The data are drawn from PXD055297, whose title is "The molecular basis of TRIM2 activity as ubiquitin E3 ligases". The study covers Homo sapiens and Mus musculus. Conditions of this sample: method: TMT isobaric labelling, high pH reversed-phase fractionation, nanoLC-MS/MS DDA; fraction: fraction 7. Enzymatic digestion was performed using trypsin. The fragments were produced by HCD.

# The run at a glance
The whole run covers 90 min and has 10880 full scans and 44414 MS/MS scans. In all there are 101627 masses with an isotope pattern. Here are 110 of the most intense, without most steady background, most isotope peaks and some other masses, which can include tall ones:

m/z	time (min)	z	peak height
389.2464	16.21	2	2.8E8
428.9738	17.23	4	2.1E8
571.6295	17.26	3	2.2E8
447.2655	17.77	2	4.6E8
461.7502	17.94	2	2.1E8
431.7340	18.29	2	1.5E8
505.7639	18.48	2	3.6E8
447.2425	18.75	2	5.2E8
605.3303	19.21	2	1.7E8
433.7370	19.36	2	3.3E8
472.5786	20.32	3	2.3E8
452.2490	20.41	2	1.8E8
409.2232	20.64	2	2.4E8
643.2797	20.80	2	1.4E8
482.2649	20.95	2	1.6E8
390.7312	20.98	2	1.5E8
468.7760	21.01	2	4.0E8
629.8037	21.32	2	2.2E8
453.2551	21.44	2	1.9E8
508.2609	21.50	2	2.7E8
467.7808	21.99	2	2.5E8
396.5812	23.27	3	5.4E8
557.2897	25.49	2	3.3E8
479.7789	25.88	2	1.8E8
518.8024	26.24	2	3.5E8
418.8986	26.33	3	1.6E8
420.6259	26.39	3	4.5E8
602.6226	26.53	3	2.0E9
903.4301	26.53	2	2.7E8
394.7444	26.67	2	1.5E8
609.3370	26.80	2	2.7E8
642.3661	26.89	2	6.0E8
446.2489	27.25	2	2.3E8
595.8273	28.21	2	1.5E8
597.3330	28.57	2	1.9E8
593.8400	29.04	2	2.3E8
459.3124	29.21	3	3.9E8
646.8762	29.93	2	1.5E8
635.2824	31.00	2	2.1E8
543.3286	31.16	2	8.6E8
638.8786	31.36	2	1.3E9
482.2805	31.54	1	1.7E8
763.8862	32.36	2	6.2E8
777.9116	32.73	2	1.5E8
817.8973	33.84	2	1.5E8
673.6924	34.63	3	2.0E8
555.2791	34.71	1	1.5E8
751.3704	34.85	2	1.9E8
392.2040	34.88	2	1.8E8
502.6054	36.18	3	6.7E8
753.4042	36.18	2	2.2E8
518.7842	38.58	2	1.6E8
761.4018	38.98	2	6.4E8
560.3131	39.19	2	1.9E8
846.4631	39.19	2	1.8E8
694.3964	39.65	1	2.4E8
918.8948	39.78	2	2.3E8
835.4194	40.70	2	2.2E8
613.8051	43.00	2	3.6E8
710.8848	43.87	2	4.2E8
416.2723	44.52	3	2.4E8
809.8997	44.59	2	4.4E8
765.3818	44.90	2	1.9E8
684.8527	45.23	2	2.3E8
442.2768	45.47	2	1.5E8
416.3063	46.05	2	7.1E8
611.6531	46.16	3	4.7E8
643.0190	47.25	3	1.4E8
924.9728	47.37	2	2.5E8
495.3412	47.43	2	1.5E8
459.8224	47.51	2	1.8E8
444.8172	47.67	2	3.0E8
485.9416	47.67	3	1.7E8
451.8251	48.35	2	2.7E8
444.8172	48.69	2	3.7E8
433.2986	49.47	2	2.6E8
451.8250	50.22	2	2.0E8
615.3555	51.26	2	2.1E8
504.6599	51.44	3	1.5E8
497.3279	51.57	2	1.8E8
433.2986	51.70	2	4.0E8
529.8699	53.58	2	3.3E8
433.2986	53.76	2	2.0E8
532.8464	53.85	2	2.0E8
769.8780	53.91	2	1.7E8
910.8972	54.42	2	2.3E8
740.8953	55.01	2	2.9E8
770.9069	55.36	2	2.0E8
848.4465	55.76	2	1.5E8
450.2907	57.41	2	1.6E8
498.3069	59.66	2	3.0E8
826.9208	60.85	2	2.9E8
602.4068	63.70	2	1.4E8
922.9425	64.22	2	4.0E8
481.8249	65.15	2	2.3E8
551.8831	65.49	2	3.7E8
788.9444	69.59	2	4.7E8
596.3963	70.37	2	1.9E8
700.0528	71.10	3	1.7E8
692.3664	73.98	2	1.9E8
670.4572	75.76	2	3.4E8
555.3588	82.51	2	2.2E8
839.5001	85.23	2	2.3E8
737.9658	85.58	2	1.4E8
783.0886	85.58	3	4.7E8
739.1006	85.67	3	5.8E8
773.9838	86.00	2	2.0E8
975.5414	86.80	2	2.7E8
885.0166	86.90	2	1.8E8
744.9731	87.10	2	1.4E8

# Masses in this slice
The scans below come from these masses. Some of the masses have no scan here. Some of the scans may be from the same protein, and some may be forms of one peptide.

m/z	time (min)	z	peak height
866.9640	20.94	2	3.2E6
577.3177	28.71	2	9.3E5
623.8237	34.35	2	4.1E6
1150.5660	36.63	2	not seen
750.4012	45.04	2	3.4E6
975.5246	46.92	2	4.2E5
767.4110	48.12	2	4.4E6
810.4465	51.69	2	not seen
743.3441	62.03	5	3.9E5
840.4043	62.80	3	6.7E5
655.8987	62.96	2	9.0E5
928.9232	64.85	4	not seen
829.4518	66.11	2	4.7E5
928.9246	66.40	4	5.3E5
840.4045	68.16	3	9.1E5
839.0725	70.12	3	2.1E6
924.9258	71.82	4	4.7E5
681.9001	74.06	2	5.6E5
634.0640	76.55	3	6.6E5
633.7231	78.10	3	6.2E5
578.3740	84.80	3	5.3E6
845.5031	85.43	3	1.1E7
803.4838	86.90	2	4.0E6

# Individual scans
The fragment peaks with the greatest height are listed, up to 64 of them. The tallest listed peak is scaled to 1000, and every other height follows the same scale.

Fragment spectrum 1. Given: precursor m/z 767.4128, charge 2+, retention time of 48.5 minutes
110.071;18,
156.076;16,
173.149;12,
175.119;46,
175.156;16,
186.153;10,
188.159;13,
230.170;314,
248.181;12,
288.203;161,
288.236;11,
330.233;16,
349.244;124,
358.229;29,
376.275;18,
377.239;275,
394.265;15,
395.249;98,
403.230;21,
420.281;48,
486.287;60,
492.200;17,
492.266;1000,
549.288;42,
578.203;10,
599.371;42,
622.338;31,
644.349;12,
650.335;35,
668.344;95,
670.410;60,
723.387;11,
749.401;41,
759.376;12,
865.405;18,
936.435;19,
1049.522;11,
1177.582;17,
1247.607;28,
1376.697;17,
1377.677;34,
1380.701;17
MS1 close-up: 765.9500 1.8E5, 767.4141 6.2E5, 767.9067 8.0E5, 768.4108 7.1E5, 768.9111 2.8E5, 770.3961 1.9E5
Peptide matches: no peptide assigned
Part of the spectrum fits: (+229.16)-QQLAPYSDDLR, 2+, precursor 767.91. Ions: y(1) (175.119); y(2) (288.203); y(3) (403.230); b(2) (486.287); b(3) (599.371); b(4) (670.410); y(7) (865.405); y(9) (1049.522); y(10) (1177.582); b(9) (1247.607)

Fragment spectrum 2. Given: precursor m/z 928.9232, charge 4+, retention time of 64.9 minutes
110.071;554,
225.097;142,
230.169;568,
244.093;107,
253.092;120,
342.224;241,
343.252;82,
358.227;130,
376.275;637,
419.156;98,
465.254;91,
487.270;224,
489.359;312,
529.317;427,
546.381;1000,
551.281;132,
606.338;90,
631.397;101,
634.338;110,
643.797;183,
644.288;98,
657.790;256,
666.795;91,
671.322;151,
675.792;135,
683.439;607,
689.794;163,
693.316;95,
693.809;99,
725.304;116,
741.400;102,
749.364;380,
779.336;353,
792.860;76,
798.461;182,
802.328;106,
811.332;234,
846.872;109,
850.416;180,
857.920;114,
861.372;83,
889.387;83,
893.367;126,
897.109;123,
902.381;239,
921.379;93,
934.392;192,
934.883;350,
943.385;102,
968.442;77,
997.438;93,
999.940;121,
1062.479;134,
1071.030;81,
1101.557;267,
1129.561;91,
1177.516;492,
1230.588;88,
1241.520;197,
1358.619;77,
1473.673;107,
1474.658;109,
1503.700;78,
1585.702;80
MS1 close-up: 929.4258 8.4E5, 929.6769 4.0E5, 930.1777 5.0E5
Peptide matches:
1. (+229.16)-QEFDTM(+15.99)EDHAGDYTLLQDQEGDMDHGLK(+229.16) (firm)
Protein: Microtubule-associated protein tau (Mapt, P10637)
Matched peaks: y(3) (546.381); y(1) (376.275); y(4) (683.439); intact tag (230.169); imm. H (110.071); b(8)-CH4SO (1177.516); b(4) (749.364); b(14)-NH3(2+) (934.883); y(2) (489.359); y(8) (1101.557); y(4)(2+) (342.224); b(12)(2+) (811.332); b(2) (487.270); b(8) (1241.520); b(14)-H2O(2+) (934.392); y(5) (798.461); b(5) (850.416); b(9)(2+) (689.794); y(10)-NH3(2+) (671.322); int(DH-CO) (225.097); y(8)(2+) (551.281); b(1) (358.227); b(15)(2+) (999.940); int(DH) (253.092); b(10)(2+) (725.304); y(13)(2+) (857.920); b(3) (634.338); y(11) (1473.673); int(QD) (244.093); b(12)-H2O(2+) (802.328); b(14)(2+) (943.385); b(6) (997.438); y(6)(2+) (465.254); a(3) (606.338); y(9) (1230.588); y(22)(2+) (1358.619); y(12)-NH3(2+) (792.860)

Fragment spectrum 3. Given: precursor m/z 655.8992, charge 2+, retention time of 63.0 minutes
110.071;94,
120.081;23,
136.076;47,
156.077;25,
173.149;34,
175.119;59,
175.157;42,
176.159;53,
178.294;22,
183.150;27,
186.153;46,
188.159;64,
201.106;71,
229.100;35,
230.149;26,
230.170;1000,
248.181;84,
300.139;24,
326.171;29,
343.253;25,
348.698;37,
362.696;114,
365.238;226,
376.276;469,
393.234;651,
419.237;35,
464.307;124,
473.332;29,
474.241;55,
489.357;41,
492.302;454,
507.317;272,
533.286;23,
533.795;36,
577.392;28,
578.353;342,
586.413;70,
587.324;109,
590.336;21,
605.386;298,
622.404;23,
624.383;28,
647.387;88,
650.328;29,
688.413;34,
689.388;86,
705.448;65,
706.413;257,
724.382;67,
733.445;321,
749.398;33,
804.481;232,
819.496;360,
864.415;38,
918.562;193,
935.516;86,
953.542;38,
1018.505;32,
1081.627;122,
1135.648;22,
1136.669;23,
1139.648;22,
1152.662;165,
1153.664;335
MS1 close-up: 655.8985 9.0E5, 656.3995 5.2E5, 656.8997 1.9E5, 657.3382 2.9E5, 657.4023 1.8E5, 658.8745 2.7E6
Peptide matches:
1. (+229.16)-YVLQAMK(+229.16) (firm)
Protein: Mitochondrial import inner membrane translocase subunit TIM14 (Dnajc19, Q9CQV7)
Matched peaks: intact tag (230.170); b(1) (393.234); y(1) (376.276); b(2) (492.302); y(5) (819.496); y(3) (578.353); b(4) (733.445); b(3) (605.386); y(2) (507.317); y(4) (706.413); b(5) (804.481); a(1) (365.238); y(6) (918.562); a(2) (464.307); prec-NH3(2+) (647.387); b(6) (935.516); y(4)-NH3 (689.388); a(4) (705.448); imm. Y (136.076); a(3) (577.392)

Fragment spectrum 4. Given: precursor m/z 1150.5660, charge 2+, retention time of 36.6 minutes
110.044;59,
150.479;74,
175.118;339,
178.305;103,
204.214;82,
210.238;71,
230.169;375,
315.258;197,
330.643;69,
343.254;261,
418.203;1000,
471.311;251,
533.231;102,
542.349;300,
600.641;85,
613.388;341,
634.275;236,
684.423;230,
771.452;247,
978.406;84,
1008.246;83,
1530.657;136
Peptide matches:
1. (+229.16)-IQAAASPPANATAASDTN(+0.98)AGDR (firm)
Protein: Glycogen synthase kinase-3 beta (Gsk3b, Q9WV60)
Matched peaks: y(4) (418.203); intact tag (230.169); b(4) (613.388); y(1) (175.118); b(3) (542.349); b(1) (343.254); b(2) (471.311); b(6) (771.452); y(6) (634.275); b(5) (684.423); a(1) (315.258); y(5) (533.231); y(10) (978.406)

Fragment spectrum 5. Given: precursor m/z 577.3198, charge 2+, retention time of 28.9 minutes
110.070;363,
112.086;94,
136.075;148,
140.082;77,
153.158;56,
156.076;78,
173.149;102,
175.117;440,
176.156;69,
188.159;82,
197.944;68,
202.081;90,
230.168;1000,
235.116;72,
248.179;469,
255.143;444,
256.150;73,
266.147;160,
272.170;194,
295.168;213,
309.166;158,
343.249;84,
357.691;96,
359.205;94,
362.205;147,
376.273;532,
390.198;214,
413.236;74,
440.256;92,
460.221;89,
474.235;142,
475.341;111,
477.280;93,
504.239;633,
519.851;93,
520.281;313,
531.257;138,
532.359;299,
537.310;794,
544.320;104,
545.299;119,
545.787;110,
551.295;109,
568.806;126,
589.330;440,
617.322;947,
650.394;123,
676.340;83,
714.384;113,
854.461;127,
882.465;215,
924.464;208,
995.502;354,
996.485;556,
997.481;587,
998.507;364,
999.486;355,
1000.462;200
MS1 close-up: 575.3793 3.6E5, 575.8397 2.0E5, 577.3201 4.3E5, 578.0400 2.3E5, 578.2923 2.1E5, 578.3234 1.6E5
Peptide matches:
1. (+229.16)-C(+57.02)NIPPAPR (firm)
Protein: Cullin-3 (Cul3, Q9JLV5)
Matched peaks: intact tag (230.168); b(3) (617.322); y(5) (537.310); b(2) (504.239); y(2)-NH3 (255.143); y(1) (175.117); a(3) (589.330); y(5)-NH3 (520.281); b(6) (882.465); b(1) (390.198); y(2) (272.170); int(PPA) (266.147); a(1) (362.205); prec-NH3(2+) (568.806); y(6) (650.394); imm. R-NH3 (112.086); y(4) (440.256)

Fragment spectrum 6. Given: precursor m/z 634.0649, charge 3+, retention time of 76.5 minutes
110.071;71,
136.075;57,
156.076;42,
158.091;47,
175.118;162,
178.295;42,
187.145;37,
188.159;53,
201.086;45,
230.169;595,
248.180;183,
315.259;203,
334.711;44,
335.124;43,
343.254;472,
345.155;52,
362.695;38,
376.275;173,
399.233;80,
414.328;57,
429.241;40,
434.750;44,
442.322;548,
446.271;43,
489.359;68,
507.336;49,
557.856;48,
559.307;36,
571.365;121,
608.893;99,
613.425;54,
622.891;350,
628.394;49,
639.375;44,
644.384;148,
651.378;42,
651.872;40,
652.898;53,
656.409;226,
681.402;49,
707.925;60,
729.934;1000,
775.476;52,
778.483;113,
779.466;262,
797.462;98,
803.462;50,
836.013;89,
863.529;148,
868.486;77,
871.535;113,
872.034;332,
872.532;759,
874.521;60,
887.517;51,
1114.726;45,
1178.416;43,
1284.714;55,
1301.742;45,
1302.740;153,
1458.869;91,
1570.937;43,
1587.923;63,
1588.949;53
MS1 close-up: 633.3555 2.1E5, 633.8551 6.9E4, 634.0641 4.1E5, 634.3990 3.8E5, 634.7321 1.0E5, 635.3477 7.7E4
Peptide matches:
1. (+229.16)-LVPGW(+3.99)TK(+229.16)PITIGR (good)
Protein: Isocitrate dehydrogenase [NADP], mitochondrial (Idh2, P54071)
Matched peaks: y(11)(2+) (729.934); intact tag (230.169); b(2) (442.322); b(1) (343.254); b(7)(2+) (622.891); y(12)(2+) (779.466); y(6) (656.409); a(1) (315.259); y(1) (175.118); y(9)-NH3(2+) (644.384); b(12)(2+) (863.529); b(10)(2+) (778.483); y(11) (1458.869); a(2) (414.328); y(9)(2+) (652.898); int(PGW(+3.99)) (345.155); b(6) (887.517); int(PGW(+3.99)TK(+229.16)) (803.462); y(7)(2+) (507.336); y(10)(2+) (681.402); prec-NH3(3+) (628.394); y(8)(2+) (557.856); y(1)-NH3 (158.091); y(6)-NH3 (639.375); y(4) (446.271); y(4)-NH3 (429.241)

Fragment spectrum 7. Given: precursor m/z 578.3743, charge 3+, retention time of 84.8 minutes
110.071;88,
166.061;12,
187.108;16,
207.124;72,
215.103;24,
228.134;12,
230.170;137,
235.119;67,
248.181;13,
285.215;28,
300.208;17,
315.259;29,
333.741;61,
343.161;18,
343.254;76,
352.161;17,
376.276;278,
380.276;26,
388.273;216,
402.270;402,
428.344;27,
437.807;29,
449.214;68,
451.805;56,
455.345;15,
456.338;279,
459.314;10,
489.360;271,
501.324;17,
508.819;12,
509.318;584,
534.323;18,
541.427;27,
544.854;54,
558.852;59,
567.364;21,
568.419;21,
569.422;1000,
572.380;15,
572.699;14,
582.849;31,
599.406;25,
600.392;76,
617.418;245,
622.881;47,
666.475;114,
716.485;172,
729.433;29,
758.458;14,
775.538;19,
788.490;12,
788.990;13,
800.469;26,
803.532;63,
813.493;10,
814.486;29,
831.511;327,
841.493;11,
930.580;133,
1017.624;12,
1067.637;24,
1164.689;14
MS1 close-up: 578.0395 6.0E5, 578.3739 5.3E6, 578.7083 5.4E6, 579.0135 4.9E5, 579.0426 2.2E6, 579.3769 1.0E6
Peptide matches:
1. (+229.16)-LILPHVDVQLK(+229.16) (firm)
Protein: Isocitrate dehydrogenase [NADP], mitochondrial (Idh2, P54071)
Matched peaks: b(3) (569.422); b(7)(2+) (509.318); b(5)(2+) (402.270); y(5) (831.511); b(2) (456.338); y(1) (376.276); y(2) (489.360); y(3) (617.418); y(4) (716.485); intact tag (230.170); y(6) (930.580); b(4) (666.475); imm. H (110.071); y(3)-NH3 (600.392); b(1) (343.254); int(PH-CO) (207.124); int(PHVD) (449.214); int(PH) (235.119); b(5) (803.532); b(8)(2+) (558.852); b(6)(2+) (451.805); b(9)(2+) (622.881); y(8)(2+) (582.849); y(5)-NH3 (814.486); a(1) (315.259); a(3) (541.427); a(2) (428.344); y(3)-H2O (599.406); y(7) (1067.637); int(VD) (215.103); a(5) (775.538); y(7)(2+) (534.323); int(DVQ) (343.161); int(HVD) (352.161); int(VD-CO) (187.108); prec-NH3(3+) (572.699); y(8) (1164.689); b(7) (1017.624); int(VQ) (228.134)

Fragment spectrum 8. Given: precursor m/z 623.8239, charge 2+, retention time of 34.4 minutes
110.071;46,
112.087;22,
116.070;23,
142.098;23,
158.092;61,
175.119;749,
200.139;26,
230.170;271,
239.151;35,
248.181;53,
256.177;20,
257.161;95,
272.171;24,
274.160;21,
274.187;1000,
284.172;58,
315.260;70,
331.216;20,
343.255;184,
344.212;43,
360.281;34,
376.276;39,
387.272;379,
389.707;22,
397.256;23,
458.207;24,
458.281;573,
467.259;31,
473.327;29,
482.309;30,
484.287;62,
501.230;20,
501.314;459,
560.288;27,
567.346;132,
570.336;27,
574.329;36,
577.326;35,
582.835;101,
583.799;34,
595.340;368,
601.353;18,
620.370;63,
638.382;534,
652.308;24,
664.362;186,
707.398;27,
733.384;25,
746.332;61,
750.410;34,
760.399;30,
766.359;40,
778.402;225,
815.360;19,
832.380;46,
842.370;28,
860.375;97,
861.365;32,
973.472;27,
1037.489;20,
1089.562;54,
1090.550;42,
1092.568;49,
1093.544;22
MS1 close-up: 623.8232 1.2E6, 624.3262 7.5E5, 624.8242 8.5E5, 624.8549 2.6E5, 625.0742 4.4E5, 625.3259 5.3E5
Peptide matches:
1. (+229.16)-LDHC(+47.98)NIVR (good)
Protein: Glycogen synthase kinase-3 beta (Gsk3b, Q9WV60) (or a close relative)
Matched peaks: y(2) (274.187); y(1) (175.119); b(2) (458.281); y(4) (501.314); y(3) (387.272); b(3) (595.340); intact tag (230.170); b(1) (343.255); a(3) (567.346); b(5) (860.375); y(2)-NH3 (257.161); a(1) (315.260); y(4)-NH3 (484.287); b(4) (746.332); y(1)-NH3 (158.092); a(5) (832.380); imm. H (110.071); b(3)-H2O (577.326); b(5)-H2O (842.370); y(5) (652.308); imm. R-NH3 (112.087); y(2)-H2O (256.177)

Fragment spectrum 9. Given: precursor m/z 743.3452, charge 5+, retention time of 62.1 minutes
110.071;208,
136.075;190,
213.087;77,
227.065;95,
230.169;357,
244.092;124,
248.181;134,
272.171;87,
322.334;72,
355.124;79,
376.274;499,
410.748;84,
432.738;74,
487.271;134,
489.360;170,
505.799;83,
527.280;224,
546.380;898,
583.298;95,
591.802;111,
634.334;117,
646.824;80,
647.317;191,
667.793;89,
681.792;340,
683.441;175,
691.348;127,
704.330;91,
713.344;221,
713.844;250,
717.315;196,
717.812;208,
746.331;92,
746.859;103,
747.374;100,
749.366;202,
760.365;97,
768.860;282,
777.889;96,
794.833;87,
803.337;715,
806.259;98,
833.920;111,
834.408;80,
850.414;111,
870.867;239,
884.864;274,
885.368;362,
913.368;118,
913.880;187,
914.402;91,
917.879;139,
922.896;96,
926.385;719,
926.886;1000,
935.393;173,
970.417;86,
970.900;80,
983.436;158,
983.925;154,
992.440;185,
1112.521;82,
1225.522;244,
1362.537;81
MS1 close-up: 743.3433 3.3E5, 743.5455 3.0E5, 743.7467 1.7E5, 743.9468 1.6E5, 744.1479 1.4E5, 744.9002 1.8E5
The same neutral mass as scan 2, in a different charge state, but 3 min earlier. A modification may sit on another residue here, which would move the fragments between the two sites. Shared peaks include that scan's b(2), b(3), b(4), b(5), y(1), y(2), y(3) and y(4).
Peptide matches:
1. (+229.16)-QEFDTMEDHAGDYTLLQDQEGDM(+15.99)DHGLK(+229.16) (good)
Protein: Microtubule-associated protein tau (Mapt, P10637)
Matched peaks: b(14)-NH3(2+) (926.886); y(3) (546.380); b(14)-H2O(2+) (926.385); b(12)(2+) (803.337); y(1) (376.274); b(13)(2+)+i (885.368); intact tag (230.169); b(9)(2+) (681.792); b(13)(2+) (884.864); b(8) (1225.522); b(10)(2+)+i (717.812); imm. H (110.071); b(4) (749.366); b(10)(2+) (717.315); imm. Y (136.075); y(4) (683.441); b(14)(2+) (935.393); y(2) (489.360); b(15)-NH3(2+) (983.436); b(2) (487.271); int(QD) (244.092); b(3) (634.334); b(5) (850.414); b(12)-NH3(2+) (794.833); b(17)(2+) (1112.521)

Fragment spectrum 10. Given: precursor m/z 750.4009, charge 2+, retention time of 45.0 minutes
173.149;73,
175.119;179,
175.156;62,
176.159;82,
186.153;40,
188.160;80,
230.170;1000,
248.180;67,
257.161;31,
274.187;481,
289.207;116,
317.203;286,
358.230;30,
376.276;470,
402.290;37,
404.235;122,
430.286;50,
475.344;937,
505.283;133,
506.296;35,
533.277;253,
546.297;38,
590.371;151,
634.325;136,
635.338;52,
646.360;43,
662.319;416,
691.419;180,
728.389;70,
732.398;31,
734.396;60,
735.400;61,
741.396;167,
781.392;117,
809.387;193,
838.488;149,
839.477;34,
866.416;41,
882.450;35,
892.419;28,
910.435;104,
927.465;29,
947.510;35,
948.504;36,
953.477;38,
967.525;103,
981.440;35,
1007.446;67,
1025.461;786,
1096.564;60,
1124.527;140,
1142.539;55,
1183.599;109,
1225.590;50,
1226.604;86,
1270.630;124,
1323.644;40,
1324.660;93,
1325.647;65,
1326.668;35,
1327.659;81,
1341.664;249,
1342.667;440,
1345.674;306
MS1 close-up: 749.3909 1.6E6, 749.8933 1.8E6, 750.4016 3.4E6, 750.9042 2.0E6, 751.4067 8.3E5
Peptide matches:
1. (+229.16)-SSEEFTDVK(+229.16) (firm)
Protein: U3 small nucleolar RNA-associated protein 25 homolog (Utp25, Q8BTT6)
Matched peaks: intact tag (230.170); y(2) (475.344); b(7) (1025.461); y(1) (376.276); b(4) (662.319); b(1) (317.203); b(3) (533.277); b(5) (809.387); y(4) (691.419); prec-H2O(2+) (741.396); y(3) (590.371); y(5) (838.488); b(8) (1124.527); a(4) (634.325); a(3) (505.283); b(2) (404.235); a(5) (781.392); a(1) (289.207); y(8) (1183.599); b(6) (910.435); y(6) (967.525); b(7)-H2O (1007.446); y(7) (1096.564); b(6)-H2O (892.419)

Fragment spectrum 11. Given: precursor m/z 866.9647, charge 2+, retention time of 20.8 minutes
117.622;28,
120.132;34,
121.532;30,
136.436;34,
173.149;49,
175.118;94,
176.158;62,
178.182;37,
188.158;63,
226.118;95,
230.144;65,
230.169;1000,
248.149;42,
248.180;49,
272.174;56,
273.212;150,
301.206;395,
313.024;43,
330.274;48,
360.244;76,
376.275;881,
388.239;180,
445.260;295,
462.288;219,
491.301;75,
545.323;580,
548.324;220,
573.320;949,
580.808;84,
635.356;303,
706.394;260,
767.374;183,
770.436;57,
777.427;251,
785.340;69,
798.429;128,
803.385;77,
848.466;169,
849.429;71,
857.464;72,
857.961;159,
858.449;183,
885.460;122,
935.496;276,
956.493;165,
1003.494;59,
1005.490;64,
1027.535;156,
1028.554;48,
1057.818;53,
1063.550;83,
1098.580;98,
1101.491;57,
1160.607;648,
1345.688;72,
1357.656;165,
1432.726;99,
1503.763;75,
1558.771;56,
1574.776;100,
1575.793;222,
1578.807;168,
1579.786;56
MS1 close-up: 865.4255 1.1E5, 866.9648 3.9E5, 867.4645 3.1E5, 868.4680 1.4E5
Peptide matches:
1. (+229.16)-ASGQPQSAAASGDK(+229.16) (firm)
Protein: ADP-ribosylation factor GTPase-activating protein 1 (Arfgap1, Q9EPJ9)
Matched peaks: intact tag (230.169); b(4) (573.320); y(1) (376.275); y(10) (1160.607); a(4) (545.323); b(1) (301.206); y(4) (635.356); b(3) (445.260); y(8) (935.496); y(5) (706.394); y(6) (777.427); y(3) (548.324); prec-NH3(2+) (858.449); b(2) (388.239); y(7) (848.466); b(8) (956.493); b(13) (1357.656); prec-H2O(2+) (857.961); b(9) (1027.535); a(1) (273.212); b(6) (798.429); b(7) (885.460); y(13) (1432.726); b(10) (1098.580); int(QP) (226.118); y(10)(2+) (580.808); y(9) (1063.550); a(2) (360.244); y(2) (491.301); a(7) (857.464); y(12) (1345.688); a(6) (770.436)

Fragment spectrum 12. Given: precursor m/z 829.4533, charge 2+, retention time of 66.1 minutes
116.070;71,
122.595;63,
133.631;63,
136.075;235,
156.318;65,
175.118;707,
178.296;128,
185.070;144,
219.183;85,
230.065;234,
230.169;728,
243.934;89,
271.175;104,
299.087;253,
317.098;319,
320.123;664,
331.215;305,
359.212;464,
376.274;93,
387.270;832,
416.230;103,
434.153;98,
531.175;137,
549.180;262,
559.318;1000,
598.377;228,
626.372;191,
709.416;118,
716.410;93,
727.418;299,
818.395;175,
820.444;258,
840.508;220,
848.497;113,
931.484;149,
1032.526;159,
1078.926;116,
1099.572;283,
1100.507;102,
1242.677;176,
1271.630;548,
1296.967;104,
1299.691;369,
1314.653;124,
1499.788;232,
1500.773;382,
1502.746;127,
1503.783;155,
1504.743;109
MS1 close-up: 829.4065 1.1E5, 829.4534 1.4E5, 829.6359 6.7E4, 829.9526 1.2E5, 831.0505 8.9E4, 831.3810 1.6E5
Peptide matches:
1. (+229.16)-EGPLTLGSDGDVLR (firm)
Protein: Proton-associated sugar transporter A (Slc45a1, Q8BIV7)
Matched peaks: y(5) (559.318); y(3) (387.270); intact tag (230.169); y(1) (175.118); b(11) (1271.630); b(1) (359.212); y(13) (1299.691); a(1) (331.215); b(5) (727.418); b(9) (1099.572); prec-H2O(2+) (820.444); a(4) (598.377); b(6) (840.508); b(4) (626.372); y(12) (1242.677); y(8) (818.395); y(10) (1032.526); y(9) (931.484); b(5)-H2O (709.416); y(2)-NH3 (271.175); b(2) (416.230)

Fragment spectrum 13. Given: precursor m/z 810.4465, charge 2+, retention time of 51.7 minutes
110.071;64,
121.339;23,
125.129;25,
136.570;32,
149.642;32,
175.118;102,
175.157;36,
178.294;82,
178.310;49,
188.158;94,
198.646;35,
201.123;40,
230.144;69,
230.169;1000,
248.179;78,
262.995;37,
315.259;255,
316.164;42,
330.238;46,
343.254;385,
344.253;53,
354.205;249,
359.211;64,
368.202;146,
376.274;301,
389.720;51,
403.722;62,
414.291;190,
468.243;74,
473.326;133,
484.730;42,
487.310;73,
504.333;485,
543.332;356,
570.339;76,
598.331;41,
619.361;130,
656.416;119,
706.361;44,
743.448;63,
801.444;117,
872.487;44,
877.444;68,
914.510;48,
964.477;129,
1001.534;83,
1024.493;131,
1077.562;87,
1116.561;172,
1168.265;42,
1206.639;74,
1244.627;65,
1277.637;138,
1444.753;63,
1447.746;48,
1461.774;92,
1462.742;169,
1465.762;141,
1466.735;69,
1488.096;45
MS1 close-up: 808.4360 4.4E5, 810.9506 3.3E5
Peptide matches:
1. (+229.16)-IAELSEEDQK(+229.16) (firm)
Protein: GTP-binding protein 4 (Gtpbp4, Q99ME9)
Matched peaks: intact tag (230.169); y(2) (504.333); b(1) (343.254); b(3) (543.332); y(1) (376.274); a(1) (315.259); b(2) (414.291); b(8) (1116.561); y(9) (1277.637); y(3) (619.361); y(6) (964.477); b(4) (656.416); prec-H2O(2+) (801.444); y(7) (1077.562); b(7) (1001.534); y(2)-NH3 (487.310); y(5) (877.444); b(9) (1244.627); b(5) (743.448); b(6) (872.487); int(LS) (201.123)

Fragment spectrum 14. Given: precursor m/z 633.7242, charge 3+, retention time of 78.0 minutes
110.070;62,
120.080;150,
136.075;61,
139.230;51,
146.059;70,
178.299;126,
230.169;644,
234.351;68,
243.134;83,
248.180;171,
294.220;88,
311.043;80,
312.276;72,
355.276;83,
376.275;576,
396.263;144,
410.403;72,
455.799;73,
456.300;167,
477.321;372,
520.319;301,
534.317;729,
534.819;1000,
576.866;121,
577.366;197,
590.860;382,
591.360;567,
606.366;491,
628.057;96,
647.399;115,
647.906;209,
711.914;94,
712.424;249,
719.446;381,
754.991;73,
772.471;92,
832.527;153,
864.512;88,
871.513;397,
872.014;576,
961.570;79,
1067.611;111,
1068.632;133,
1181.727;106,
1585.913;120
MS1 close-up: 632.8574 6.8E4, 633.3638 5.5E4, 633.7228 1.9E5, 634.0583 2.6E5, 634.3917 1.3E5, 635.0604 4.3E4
Peptide matches:
1. (+229.16)-K(+229.16)FGFEIIETK(+229.16) (firm)
Protein: N-alpha-acetyltransferase 50 (Naa50, Q6PGB6)
Matched peaks: b(5)(2+) (534.317); intact tag (230.169); y(1) (376.275); y(3) (606.366); b(6)(2+) (590.860); y(4) (719.446); y(2) (477.321); y(5) (832.527); imm. F (120.080); b(3)(2+) (396.263); b(7)(2+) (647.399); b(5) (1067.611); prec-NH3(3+) (628.057); b(8)(2+) (711.914); b(1)(2+) (294.220); y(6) (961.570)

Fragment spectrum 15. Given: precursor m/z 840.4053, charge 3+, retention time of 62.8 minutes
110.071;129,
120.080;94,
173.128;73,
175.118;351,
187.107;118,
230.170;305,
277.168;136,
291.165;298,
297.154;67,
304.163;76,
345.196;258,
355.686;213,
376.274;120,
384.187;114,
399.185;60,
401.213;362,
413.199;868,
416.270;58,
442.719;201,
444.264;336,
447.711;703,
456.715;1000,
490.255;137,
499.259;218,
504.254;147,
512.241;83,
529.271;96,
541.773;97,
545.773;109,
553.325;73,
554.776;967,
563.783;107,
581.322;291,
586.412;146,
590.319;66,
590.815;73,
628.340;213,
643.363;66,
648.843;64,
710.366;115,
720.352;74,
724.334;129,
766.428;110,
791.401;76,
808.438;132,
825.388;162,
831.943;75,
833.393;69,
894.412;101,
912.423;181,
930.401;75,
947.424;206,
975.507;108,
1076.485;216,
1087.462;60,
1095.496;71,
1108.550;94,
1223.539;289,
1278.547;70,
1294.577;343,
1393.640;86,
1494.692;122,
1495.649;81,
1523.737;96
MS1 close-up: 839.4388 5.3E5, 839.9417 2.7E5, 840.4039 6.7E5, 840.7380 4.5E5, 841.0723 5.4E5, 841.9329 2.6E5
Peptide matches:
1. (+229.16)-DVHEDSITVAFENNW(+3.99)QPER (good)
Protein: Fragile X messenger ribonucleoprotein 1 (Fmr1, P35922)
Matched peaks: b(6)(2+) (456.715); b(8)-H2O(2+) (554.776); b(5)(2+) (413.199); b(6)-H2O(2+) (447.711); y(3) (401.213); y(1) (175.118); y(10) (1294.577); b(2) (444.264); intact tag (230.170); b(3)(2+) (291.165); b(3) (581.322); y(9) (1223.539); b(1) (345.196); b(4)(2+) (355.686); y(7) (947.424); b(6) (912.423); b(5) (825.388); b(7)-H2O(2+) (504.254); imm. H (110.071); y(12) (1494.692); b(4) (710.366); y(3)-NH3 (384.187); b(8)(2+) (563.783); b(6)-H2O (894.412); y(4) (529.271); imm. F (120.080); b(8)-H2O (1108.550); y(11) (1393.640); y(4)-NH3 (512.241); y(2) (304.163); y(7)-NH3 (930.401); a(3) (553.325); y(6) (833.393); a(2) (416.270)

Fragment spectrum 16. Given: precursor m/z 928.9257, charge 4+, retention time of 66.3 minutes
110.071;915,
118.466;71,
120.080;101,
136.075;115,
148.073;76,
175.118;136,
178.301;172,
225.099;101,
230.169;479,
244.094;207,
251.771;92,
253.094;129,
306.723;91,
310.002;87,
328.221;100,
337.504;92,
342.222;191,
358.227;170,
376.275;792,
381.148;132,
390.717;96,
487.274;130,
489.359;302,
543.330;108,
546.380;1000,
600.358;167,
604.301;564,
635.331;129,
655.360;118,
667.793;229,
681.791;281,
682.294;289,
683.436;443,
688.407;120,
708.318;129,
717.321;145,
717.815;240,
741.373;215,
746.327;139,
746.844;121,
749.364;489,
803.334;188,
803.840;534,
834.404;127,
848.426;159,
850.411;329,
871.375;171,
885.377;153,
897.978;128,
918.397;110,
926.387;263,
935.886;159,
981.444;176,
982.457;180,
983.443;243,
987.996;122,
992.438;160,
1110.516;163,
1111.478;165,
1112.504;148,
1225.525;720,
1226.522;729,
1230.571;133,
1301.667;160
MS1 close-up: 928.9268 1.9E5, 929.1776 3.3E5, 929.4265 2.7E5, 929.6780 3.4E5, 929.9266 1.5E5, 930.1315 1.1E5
Same precursor as scan 2. A modification may sit on another residue here, which would move the fragments between the two sites. Shared peaks include scan 2's b(2), b(4), b(5), y(1), y(2), y(3), y(4) and y(4)(2+).
Peptide matches:
1. (+229.16)-QEFDTMEDHAGDYTLLQDQEGDM(+15.99)DHGLK(+229.16) (firm)
Protein: Microtubule-associated protein tau (Mapt, P10637)
Matched peaks: y(3) (546.380); imm. H (110.071); y(1) (376.275); b(8)+i (1226.522); b(8) (1225.525); b(4) (749.364); intact tag (230.169); y(4) (683.436); b(5) (850.411); y(2) (489.359); b(9)(2+)+i (682.294); b(9)(2+) (681.791); b(14)-H2O(2+) (926.387); int(QD) (244.094); y(4)(2+) (342.222); b(12)(2+) (803.334); b(6) (981.444); b(1) (358.227); b(17)(2+) (1112.504); b(10)(2+) (717.321); int(DHAG) (381.148); b(2) (487.274); int(DH) (253.094); b(10)-H2O(2+) (708.318); imm. Y (136.075); imm. F (120.080); int(DH-CO) (225.099); int(TLL) (328.221)

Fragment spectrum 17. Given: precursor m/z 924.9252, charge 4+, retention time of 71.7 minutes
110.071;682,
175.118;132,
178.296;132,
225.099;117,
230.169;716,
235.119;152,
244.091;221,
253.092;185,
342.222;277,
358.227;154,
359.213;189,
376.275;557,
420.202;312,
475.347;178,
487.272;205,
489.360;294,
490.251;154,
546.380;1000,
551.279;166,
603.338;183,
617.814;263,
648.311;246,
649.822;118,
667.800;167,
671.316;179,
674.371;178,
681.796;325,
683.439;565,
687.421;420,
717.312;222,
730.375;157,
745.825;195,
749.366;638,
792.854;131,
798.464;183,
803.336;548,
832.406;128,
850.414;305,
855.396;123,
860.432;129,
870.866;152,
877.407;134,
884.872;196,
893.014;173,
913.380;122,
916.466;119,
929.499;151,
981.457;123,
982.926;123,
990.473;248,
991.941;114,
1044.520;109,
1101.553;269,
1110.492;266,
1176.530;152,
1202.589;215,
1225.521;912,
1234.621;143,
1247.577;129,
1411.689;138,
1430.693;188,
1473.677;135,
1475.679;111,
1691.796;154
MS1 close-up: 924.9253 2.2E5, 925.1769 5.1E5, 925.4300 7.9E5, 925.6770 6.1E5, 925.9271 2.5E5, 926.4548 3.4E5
Relative to scan 2, this peptide measures about 15.99 Da lighter. The peaks in common include that scan's y(2), y(3), y(4), y(4)(2+), y(5), y(8), y(8)(2+) and y(11). Moved by the same mass, divided by the ion's charge: that scan's b(6) to 981.457, b(8) to 1225.521, b(9)(2+) to 681.796, b(10)(2+) to 717.312, b(12)(2+) to 803.336.
Peptide matches:
1. (+229.16)-QEFDTMEDHAGDYTLLQDQEGDMDHGLK(+229.16) (firm)
Protein: Microtubule-associated protein tau (Mapt, P10637)
Matched peaks: y(3) (546.380); b(8) (1225.521); intact tag (230.169); imm. H (110.071); b(4) (749.366); y(4) (683.439); y(1) (376.275); b(12)(2+) (803.336); b(9)(2+) (681.796); b(5) (850.414); y(2) (489.360); y(4)(2+) (342.222); y(8) (1101.553); b(7) (1110.492); b(10)(2+) (717.312); int(QD) (244.091); b(2) (487.272); b(13)(2+) (884.872); b(11)(2+) (745.825); int(DH) (253.092); y(5) (798.464); y(10)-NH3(2+) (671.316); y(8)(2+) (551.279); b(1) (358.227); y(6) (929.499); y(11) (1473.677); y(12)-NH3(2+) (792.854); b(5)-H2O (832.406); b(6) (981.457); b(15)-H2O(2+) (982.926); int(DH-CO) (225.099); b(15)(2+) (991.941); y(7) (1044.520)

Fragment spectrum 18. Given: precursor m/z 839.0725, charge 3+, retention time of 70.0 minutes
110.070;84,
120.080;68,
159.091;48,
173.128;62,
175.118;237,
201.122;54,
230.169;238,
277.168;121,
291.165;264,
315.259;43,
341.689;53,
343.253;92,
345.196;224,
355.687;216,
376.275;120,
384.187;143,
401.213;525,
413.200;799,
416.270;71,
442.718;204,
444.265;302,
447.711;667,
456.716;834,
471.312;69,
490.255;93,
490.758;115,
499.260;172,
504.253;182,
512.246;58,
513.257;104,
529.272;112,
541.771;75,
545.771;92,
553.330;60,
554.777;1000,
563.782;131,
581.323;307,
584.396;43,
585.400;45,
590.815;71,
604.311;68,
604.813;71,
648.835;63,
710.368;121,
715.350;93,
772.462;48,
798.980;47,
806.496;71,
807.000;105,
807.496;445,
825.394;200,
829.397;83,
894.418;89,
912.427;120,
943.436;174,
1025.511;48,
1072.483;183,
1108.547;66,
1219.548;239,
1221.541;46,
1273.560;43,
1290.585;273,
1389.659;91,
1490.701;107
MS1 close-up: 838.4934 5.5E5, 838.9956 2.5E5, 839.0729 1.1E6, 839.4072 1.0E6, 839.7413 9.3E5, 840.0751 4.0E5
Against scan 15, this peptide measures about 4.00 Da lighter. Shared peaks include that scan's b(5), b(5)(2+), b(6), b(6)(2+), b(8)(2+), y(1), y(3) and y(4). Moved by the same mass: scan 15's y(6) to 829.397, y(7) to 943.436, y(9) to 1219.548, y(10) to 1290.585, y(11) to 1389.659.
Peptide matches:
1. (+229.16)-DVHEDSITVAFENNWQPER (firm)
Protein: Fragile X messenger ribonucleoprotein 1 (Fmr1, P35922)
Matched peaks: b(8)-H2O(2+) (554.777); b(6)(2+) (456.716); b(5)(2+) (413.200); b(6)-H2O(2+) (447.711); y(3) (401.213); b(3) (581.323); b(2) (444.265); y(10) (1290.585); b(3)(2+) (291.165); y(9) (1219.548); intact tag (230.169); y(1) (175.118); b(1) (345.196); b(4)(2+) (355.687); b(5) (825.394); y(8) (1072.483); b(7)-H2O(2+) (504.253); y(7) (943.436); y(3)-NH3 (384.187); b(8)(2+) (563.782); b(4) (710.368); b(6) (912.427); y(4) (529.272); y(12) (1490.701); b(7)(2+) (513.257); y(5) (715.350); y(11) (1389.659); b(6)-H2O (894.418); imm. H (110.070); y(6) (829.397); b(9)-H2O(2+)+i (604.813); a(2) (416.270); b(9)-H2O(2+) (604.311); imm. F (120.080); b(8)-H2O (1108.547); b(10)(2+) (648.835); int(SI-CO) (173.128); a(3) (553.330); y(4)-NH3 (512.246); int(SI) (201.122); b(7) (1025.511); imm. W (159.091); y(10)-NH3 (1273.560)

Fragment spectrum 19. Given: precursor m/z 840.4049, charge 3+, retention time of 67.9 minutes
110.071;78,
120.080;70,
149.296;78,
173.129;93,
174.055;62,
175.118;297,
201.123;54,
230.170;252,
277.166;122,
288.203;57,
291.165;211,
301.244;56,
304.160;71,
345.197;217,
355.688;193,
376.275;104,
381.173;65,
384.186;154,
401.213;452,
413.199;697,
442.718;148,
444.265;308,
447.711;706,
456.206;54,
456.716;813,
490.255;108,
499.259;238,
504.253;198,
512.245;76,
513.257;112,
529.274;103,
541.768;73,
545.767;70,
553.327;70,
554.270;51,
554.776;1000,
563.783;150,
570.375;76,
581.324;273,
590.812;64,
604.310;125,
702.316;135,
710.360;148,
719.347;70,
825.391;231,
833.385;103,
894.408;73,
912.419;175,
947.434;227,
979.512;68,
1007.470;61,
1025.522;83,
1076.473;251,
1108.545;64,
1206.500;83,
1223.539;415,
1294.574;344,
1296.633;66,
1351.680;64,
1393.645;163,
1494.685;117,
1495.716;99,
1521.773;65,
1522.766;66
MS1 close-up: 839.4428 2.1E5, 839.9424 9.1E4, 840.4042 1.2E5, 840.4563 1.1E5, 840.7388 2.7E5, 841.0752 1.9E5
The same precursor as scan 15, but 5 min later. The peaks in common include that scan's y(3), y(4), y(6), y(7), y(9), y(10), y(11) and y(12).
Peptide matches:
1. (+229.16)-DVHEDSITVAFENNW(+3.99)QPER (good)
Protein: Fragile X messenger ribonucleoprotein 1 (Fmr1, P35922)
Matched peaks: b(8)-H2O(2+) (554.776); b(6)(2+) (456.716); b(6)-H2O(2+) (447.711); b(5)(2+) (413.199); y(3) (401.213); y(9) (1223.539); y(10) (1294.574); b(2) (444.265); y(1) (175.118); b(3) (581.324); intact tag (230.170); y(8) (1076.473); b(5) (825.391); y(7) (947.434); b(1) (345.197); b(3)(2+) (291.165); b(7)-H2O(2+) (504.253); b(4)(2+) (355.688); b(6) (912.419); y(11) (1393.645); y(3)-NH3 (384.186); b(8)(2+) (563.783); b(4) (710.360); y(5)-NH3 (702.316); b(9)-H2O(2+) (604.310); y(12) (1494.685); b(7)(2+) (513.257); y(4) (529.274); y(6) (833.385); int(SI-CO) (173.129); y(9)-NH3 (1206.500); imm. H (110.071); y(4)-NH3 (512.245); b(6)-H2O (894.408); y(2) (304.160); a(3) (553.327); imm. F (120.080); y(5) (719.347); int(SI) (201.123)

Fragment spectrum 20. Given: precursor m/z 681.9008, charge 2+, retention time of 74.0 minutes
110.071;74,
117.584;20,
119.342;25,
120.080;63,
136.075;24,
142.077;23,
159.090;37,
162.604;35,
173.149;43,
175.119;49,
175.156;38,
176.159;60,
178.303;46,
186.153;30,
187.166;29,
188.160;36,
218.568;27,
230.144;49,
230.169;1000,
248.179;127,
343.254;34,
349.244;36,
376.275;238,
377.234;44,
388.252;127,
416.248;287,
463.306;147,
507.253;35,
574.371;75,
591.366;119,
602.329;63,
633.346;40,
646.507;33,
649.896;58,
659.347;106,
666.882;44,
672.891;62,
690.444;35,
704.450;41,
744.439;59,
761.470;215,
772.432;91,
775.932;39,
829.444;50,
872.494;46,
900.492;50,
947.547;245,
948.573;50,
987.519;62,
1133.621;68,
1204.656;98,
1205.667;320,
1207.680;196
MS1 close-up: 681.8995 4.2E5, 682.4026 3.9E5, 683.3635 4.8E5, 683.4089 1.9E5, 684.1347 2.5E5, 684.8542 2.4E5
Peptide matches:
1. (+229.16)-WWGLQSK(+229.16) (firm)
Protein: Phosphatidylinositol transfer protein beta isoform (Pitpnb, P53811)
Matched peaks: intact tag (230.169); b(1) (416.248); y(6) (947.547); y(1) (376.275); y(5) (761.470); y(2) (463.306); a(1) (388.252); y(3) (591.366); b(3) (659.347); b(4) (772.432); b(2) (602.329); b(6) (987.519); prec-H2O(2+) (672.891); y(5)-NH3 (744.439); b(5) (900.492); a(5) (872.494); y(4) (704.450); imm. W (159.090)

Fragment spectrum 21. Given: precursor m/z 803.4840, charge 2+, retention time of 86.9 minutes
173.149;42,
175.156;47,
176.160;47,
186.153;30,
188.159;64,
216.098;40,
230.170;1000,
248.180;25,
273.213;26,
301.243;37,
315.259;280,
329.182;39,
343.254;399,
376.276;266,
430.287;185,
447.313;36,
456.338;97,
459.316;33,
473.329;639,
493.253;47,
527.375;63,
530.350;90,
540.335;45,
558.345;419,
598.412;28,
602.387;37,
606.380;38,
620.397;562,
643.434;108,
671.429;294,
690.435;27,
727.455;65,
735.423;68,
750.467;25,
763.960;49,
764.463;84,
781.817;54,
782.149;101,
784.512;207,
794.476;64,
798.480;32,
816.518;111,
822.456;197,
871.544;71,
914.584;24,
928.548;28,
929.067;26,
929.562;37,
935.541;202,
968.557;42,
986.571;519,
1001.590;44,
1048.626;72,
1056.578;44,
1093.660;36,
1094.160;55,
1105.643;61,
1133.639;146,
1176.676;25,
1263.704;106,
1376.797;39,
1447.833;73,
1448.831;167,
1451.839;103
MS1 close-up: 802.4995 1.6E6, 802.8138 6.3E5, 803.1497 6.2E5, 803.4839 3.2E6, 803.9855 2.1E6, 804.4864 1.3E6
Peptide matches:
1. (+229.16)-LSQILSDFPK(+229.16) (firm)
Protein: GTP-binding protein 4 (Gtpbp4, Q99ME9)
Matched peaks: intact tag (230.170); y(2) (473.329); y(3) (620.397); b(7) (986.571); b(3) (558.345); b(1) (343.254); b(4) (671.429); a(1) (315.259); y(1) (376.276); b(5) (784.512); y(6) (935.541); y(5) (822.456); b(2) (430.287); b(8) (1133.639); a(4) (643.434); y(9) (1263.704); a(3) (530.350); y(7) (1048.626); b(6) (871.544); y(4) (735.423); prec-H2O(2+) (794.476); a(8) (1105.643); b(3)-H2O (540.335); b(7)-H2O (968.557); int(SQ) (216.098); int(SQI) (329.182); y(3)-H2O (602.387); y(8) (1176.676)

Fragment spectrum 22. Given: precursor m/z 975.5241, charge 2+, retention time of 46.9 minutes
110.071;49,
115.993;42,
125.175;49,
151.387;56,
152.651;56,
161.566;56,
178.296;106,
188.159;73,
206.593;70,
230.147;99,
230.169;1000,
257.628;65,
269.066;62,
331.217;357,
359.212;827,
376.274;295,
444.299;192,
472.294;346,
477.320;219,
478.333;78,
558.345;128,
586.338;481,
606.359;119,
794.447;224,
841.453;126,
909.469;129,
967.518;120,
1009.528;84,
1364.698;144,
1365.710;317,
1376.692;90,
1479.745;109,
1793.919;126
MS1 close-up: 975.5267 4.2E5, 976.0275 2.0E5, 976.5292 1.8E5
Peptide matches:
1. (+229.16)-EINPSATVDSTETK(+229.16) (firm)
Protein: Serine/threonine-protein kinase Nek1 (Nek1, P51954)
Matched peaks: intact tag (230.169); b(1) (359.212); b(3) (586.338); a(1) (331.217); b(2) (472.294); y(1) (376.274); y(5) (794.447); y(2) (477.320); a(2) (444.299); y(11) (1364.698); y(6) (909.469); a(3) (558.345); b(6) (841.453); y(3) (606.359)

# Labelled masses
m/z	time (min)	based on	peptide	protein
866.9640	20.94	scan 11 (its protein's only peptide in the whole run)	(+229.16)-ASGQPQSAAASGDK(+229.16)	Arfgap1 (rests on one peptide)
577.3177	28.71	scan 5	(+229.16)-C(+57.02)NIPPAPR	Cul3
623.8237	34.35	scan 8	(+229.16)-LDHC(+47.98)NIVR	Gsk3b (or a close relative)
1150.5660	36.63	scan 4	(+229.16)-IQAAASPPANATAASDTN(+0.98)AGDR	Gsk3b
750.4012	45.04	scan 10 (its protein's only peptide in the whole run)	(+229.16)-SSEEFTDVK(+229.16)	Utp25 (rests on one peptide)
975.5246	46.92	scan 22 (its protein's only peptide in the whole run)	(+229.16)-EINPSATVDSTETK(+229.16)	Nek1 (rests on one peptide)
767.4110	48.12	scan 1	not assigned	-
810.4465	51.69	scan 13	(+229.16)-IAELSEEDQK(+229.16)	Gtpbp4
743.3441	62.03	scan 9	(+229.16)-QEFDTMEDHAGDYTLLQDQEGDM(+15.99)DHGLK(+229.16)	Mapt
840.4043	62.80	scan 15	(+229.16)-DVHEDSITVAFENNW(+3.99)QPER	Fmr1
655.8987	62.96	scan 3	(+229.16)-YVLQAMK(+229.16)	Dnajc19
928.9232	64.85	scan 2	(+229.16)-QEFDTM(+15.99)EDHAGDYTLLQDQEGDMDHGLK(+229.16)	Mapt
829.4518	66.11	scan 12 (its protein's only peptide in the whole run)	(+229.16)-EGPLTLGSDGDVLR	Slc45a1 (rests on one peptide)
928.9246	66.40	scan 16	(+229.16)-QEFDTMEDHAGDYTLLQDQEGDM(+15.99)DHGLK(+229.16)	Mapt
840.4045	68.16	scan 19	(+229.16)-DVHEDSITVAFENNW(+3.99)QPER	Fmr1
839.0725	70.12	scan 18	(+229.16)-DVHEDSITVAFENNWQPER	Fmr1
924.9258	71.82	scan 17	(+229.16)-QEFDTMEDHAGDYTLLQDQEGDMDHGLK(+229.16)	Mapt
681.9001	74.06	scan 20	(+229.16)-WWGLQSK(+229.16)	Pitpnb
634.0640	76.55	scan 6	(+229.16)-LVPGW(+3.99)TK(+229.16)PITIGR	Idh2
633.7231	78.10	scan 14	(+229.16)-K(+229.16)FGFEIIETK(+229.16)	Naa50
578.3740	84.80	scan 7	(+229.16)-LILPHVDVQLK(+229.16)	Idh2
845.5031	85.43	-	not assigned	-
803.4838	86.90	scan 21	(+229.16)-LSQILSDFPK(+229.16)	Gtpbp4

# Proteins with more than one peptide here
- Scans 4 and 8: 2 peptides of Glycogen synthase kinase-3 beta (Gsk3b, Q9WV60). These scans cover residues 104-111 and 384-405 of its 420 residues. 1 of the peptides could also come from a close relative.
- Scans 6 and 7: 2 peptides of Isocitrate dehydrogenase [NADP], mitochondrial (Idh2, P54071). These scans cover residues 70-80 and 160-172 of its 452 residues.
- Scans 13 and 21: 2 peptides of GTP-binding protein 4 (Gtpbp4, Q99ME9). These scans cover residues 62-71 and 296-305 of its 634 residues.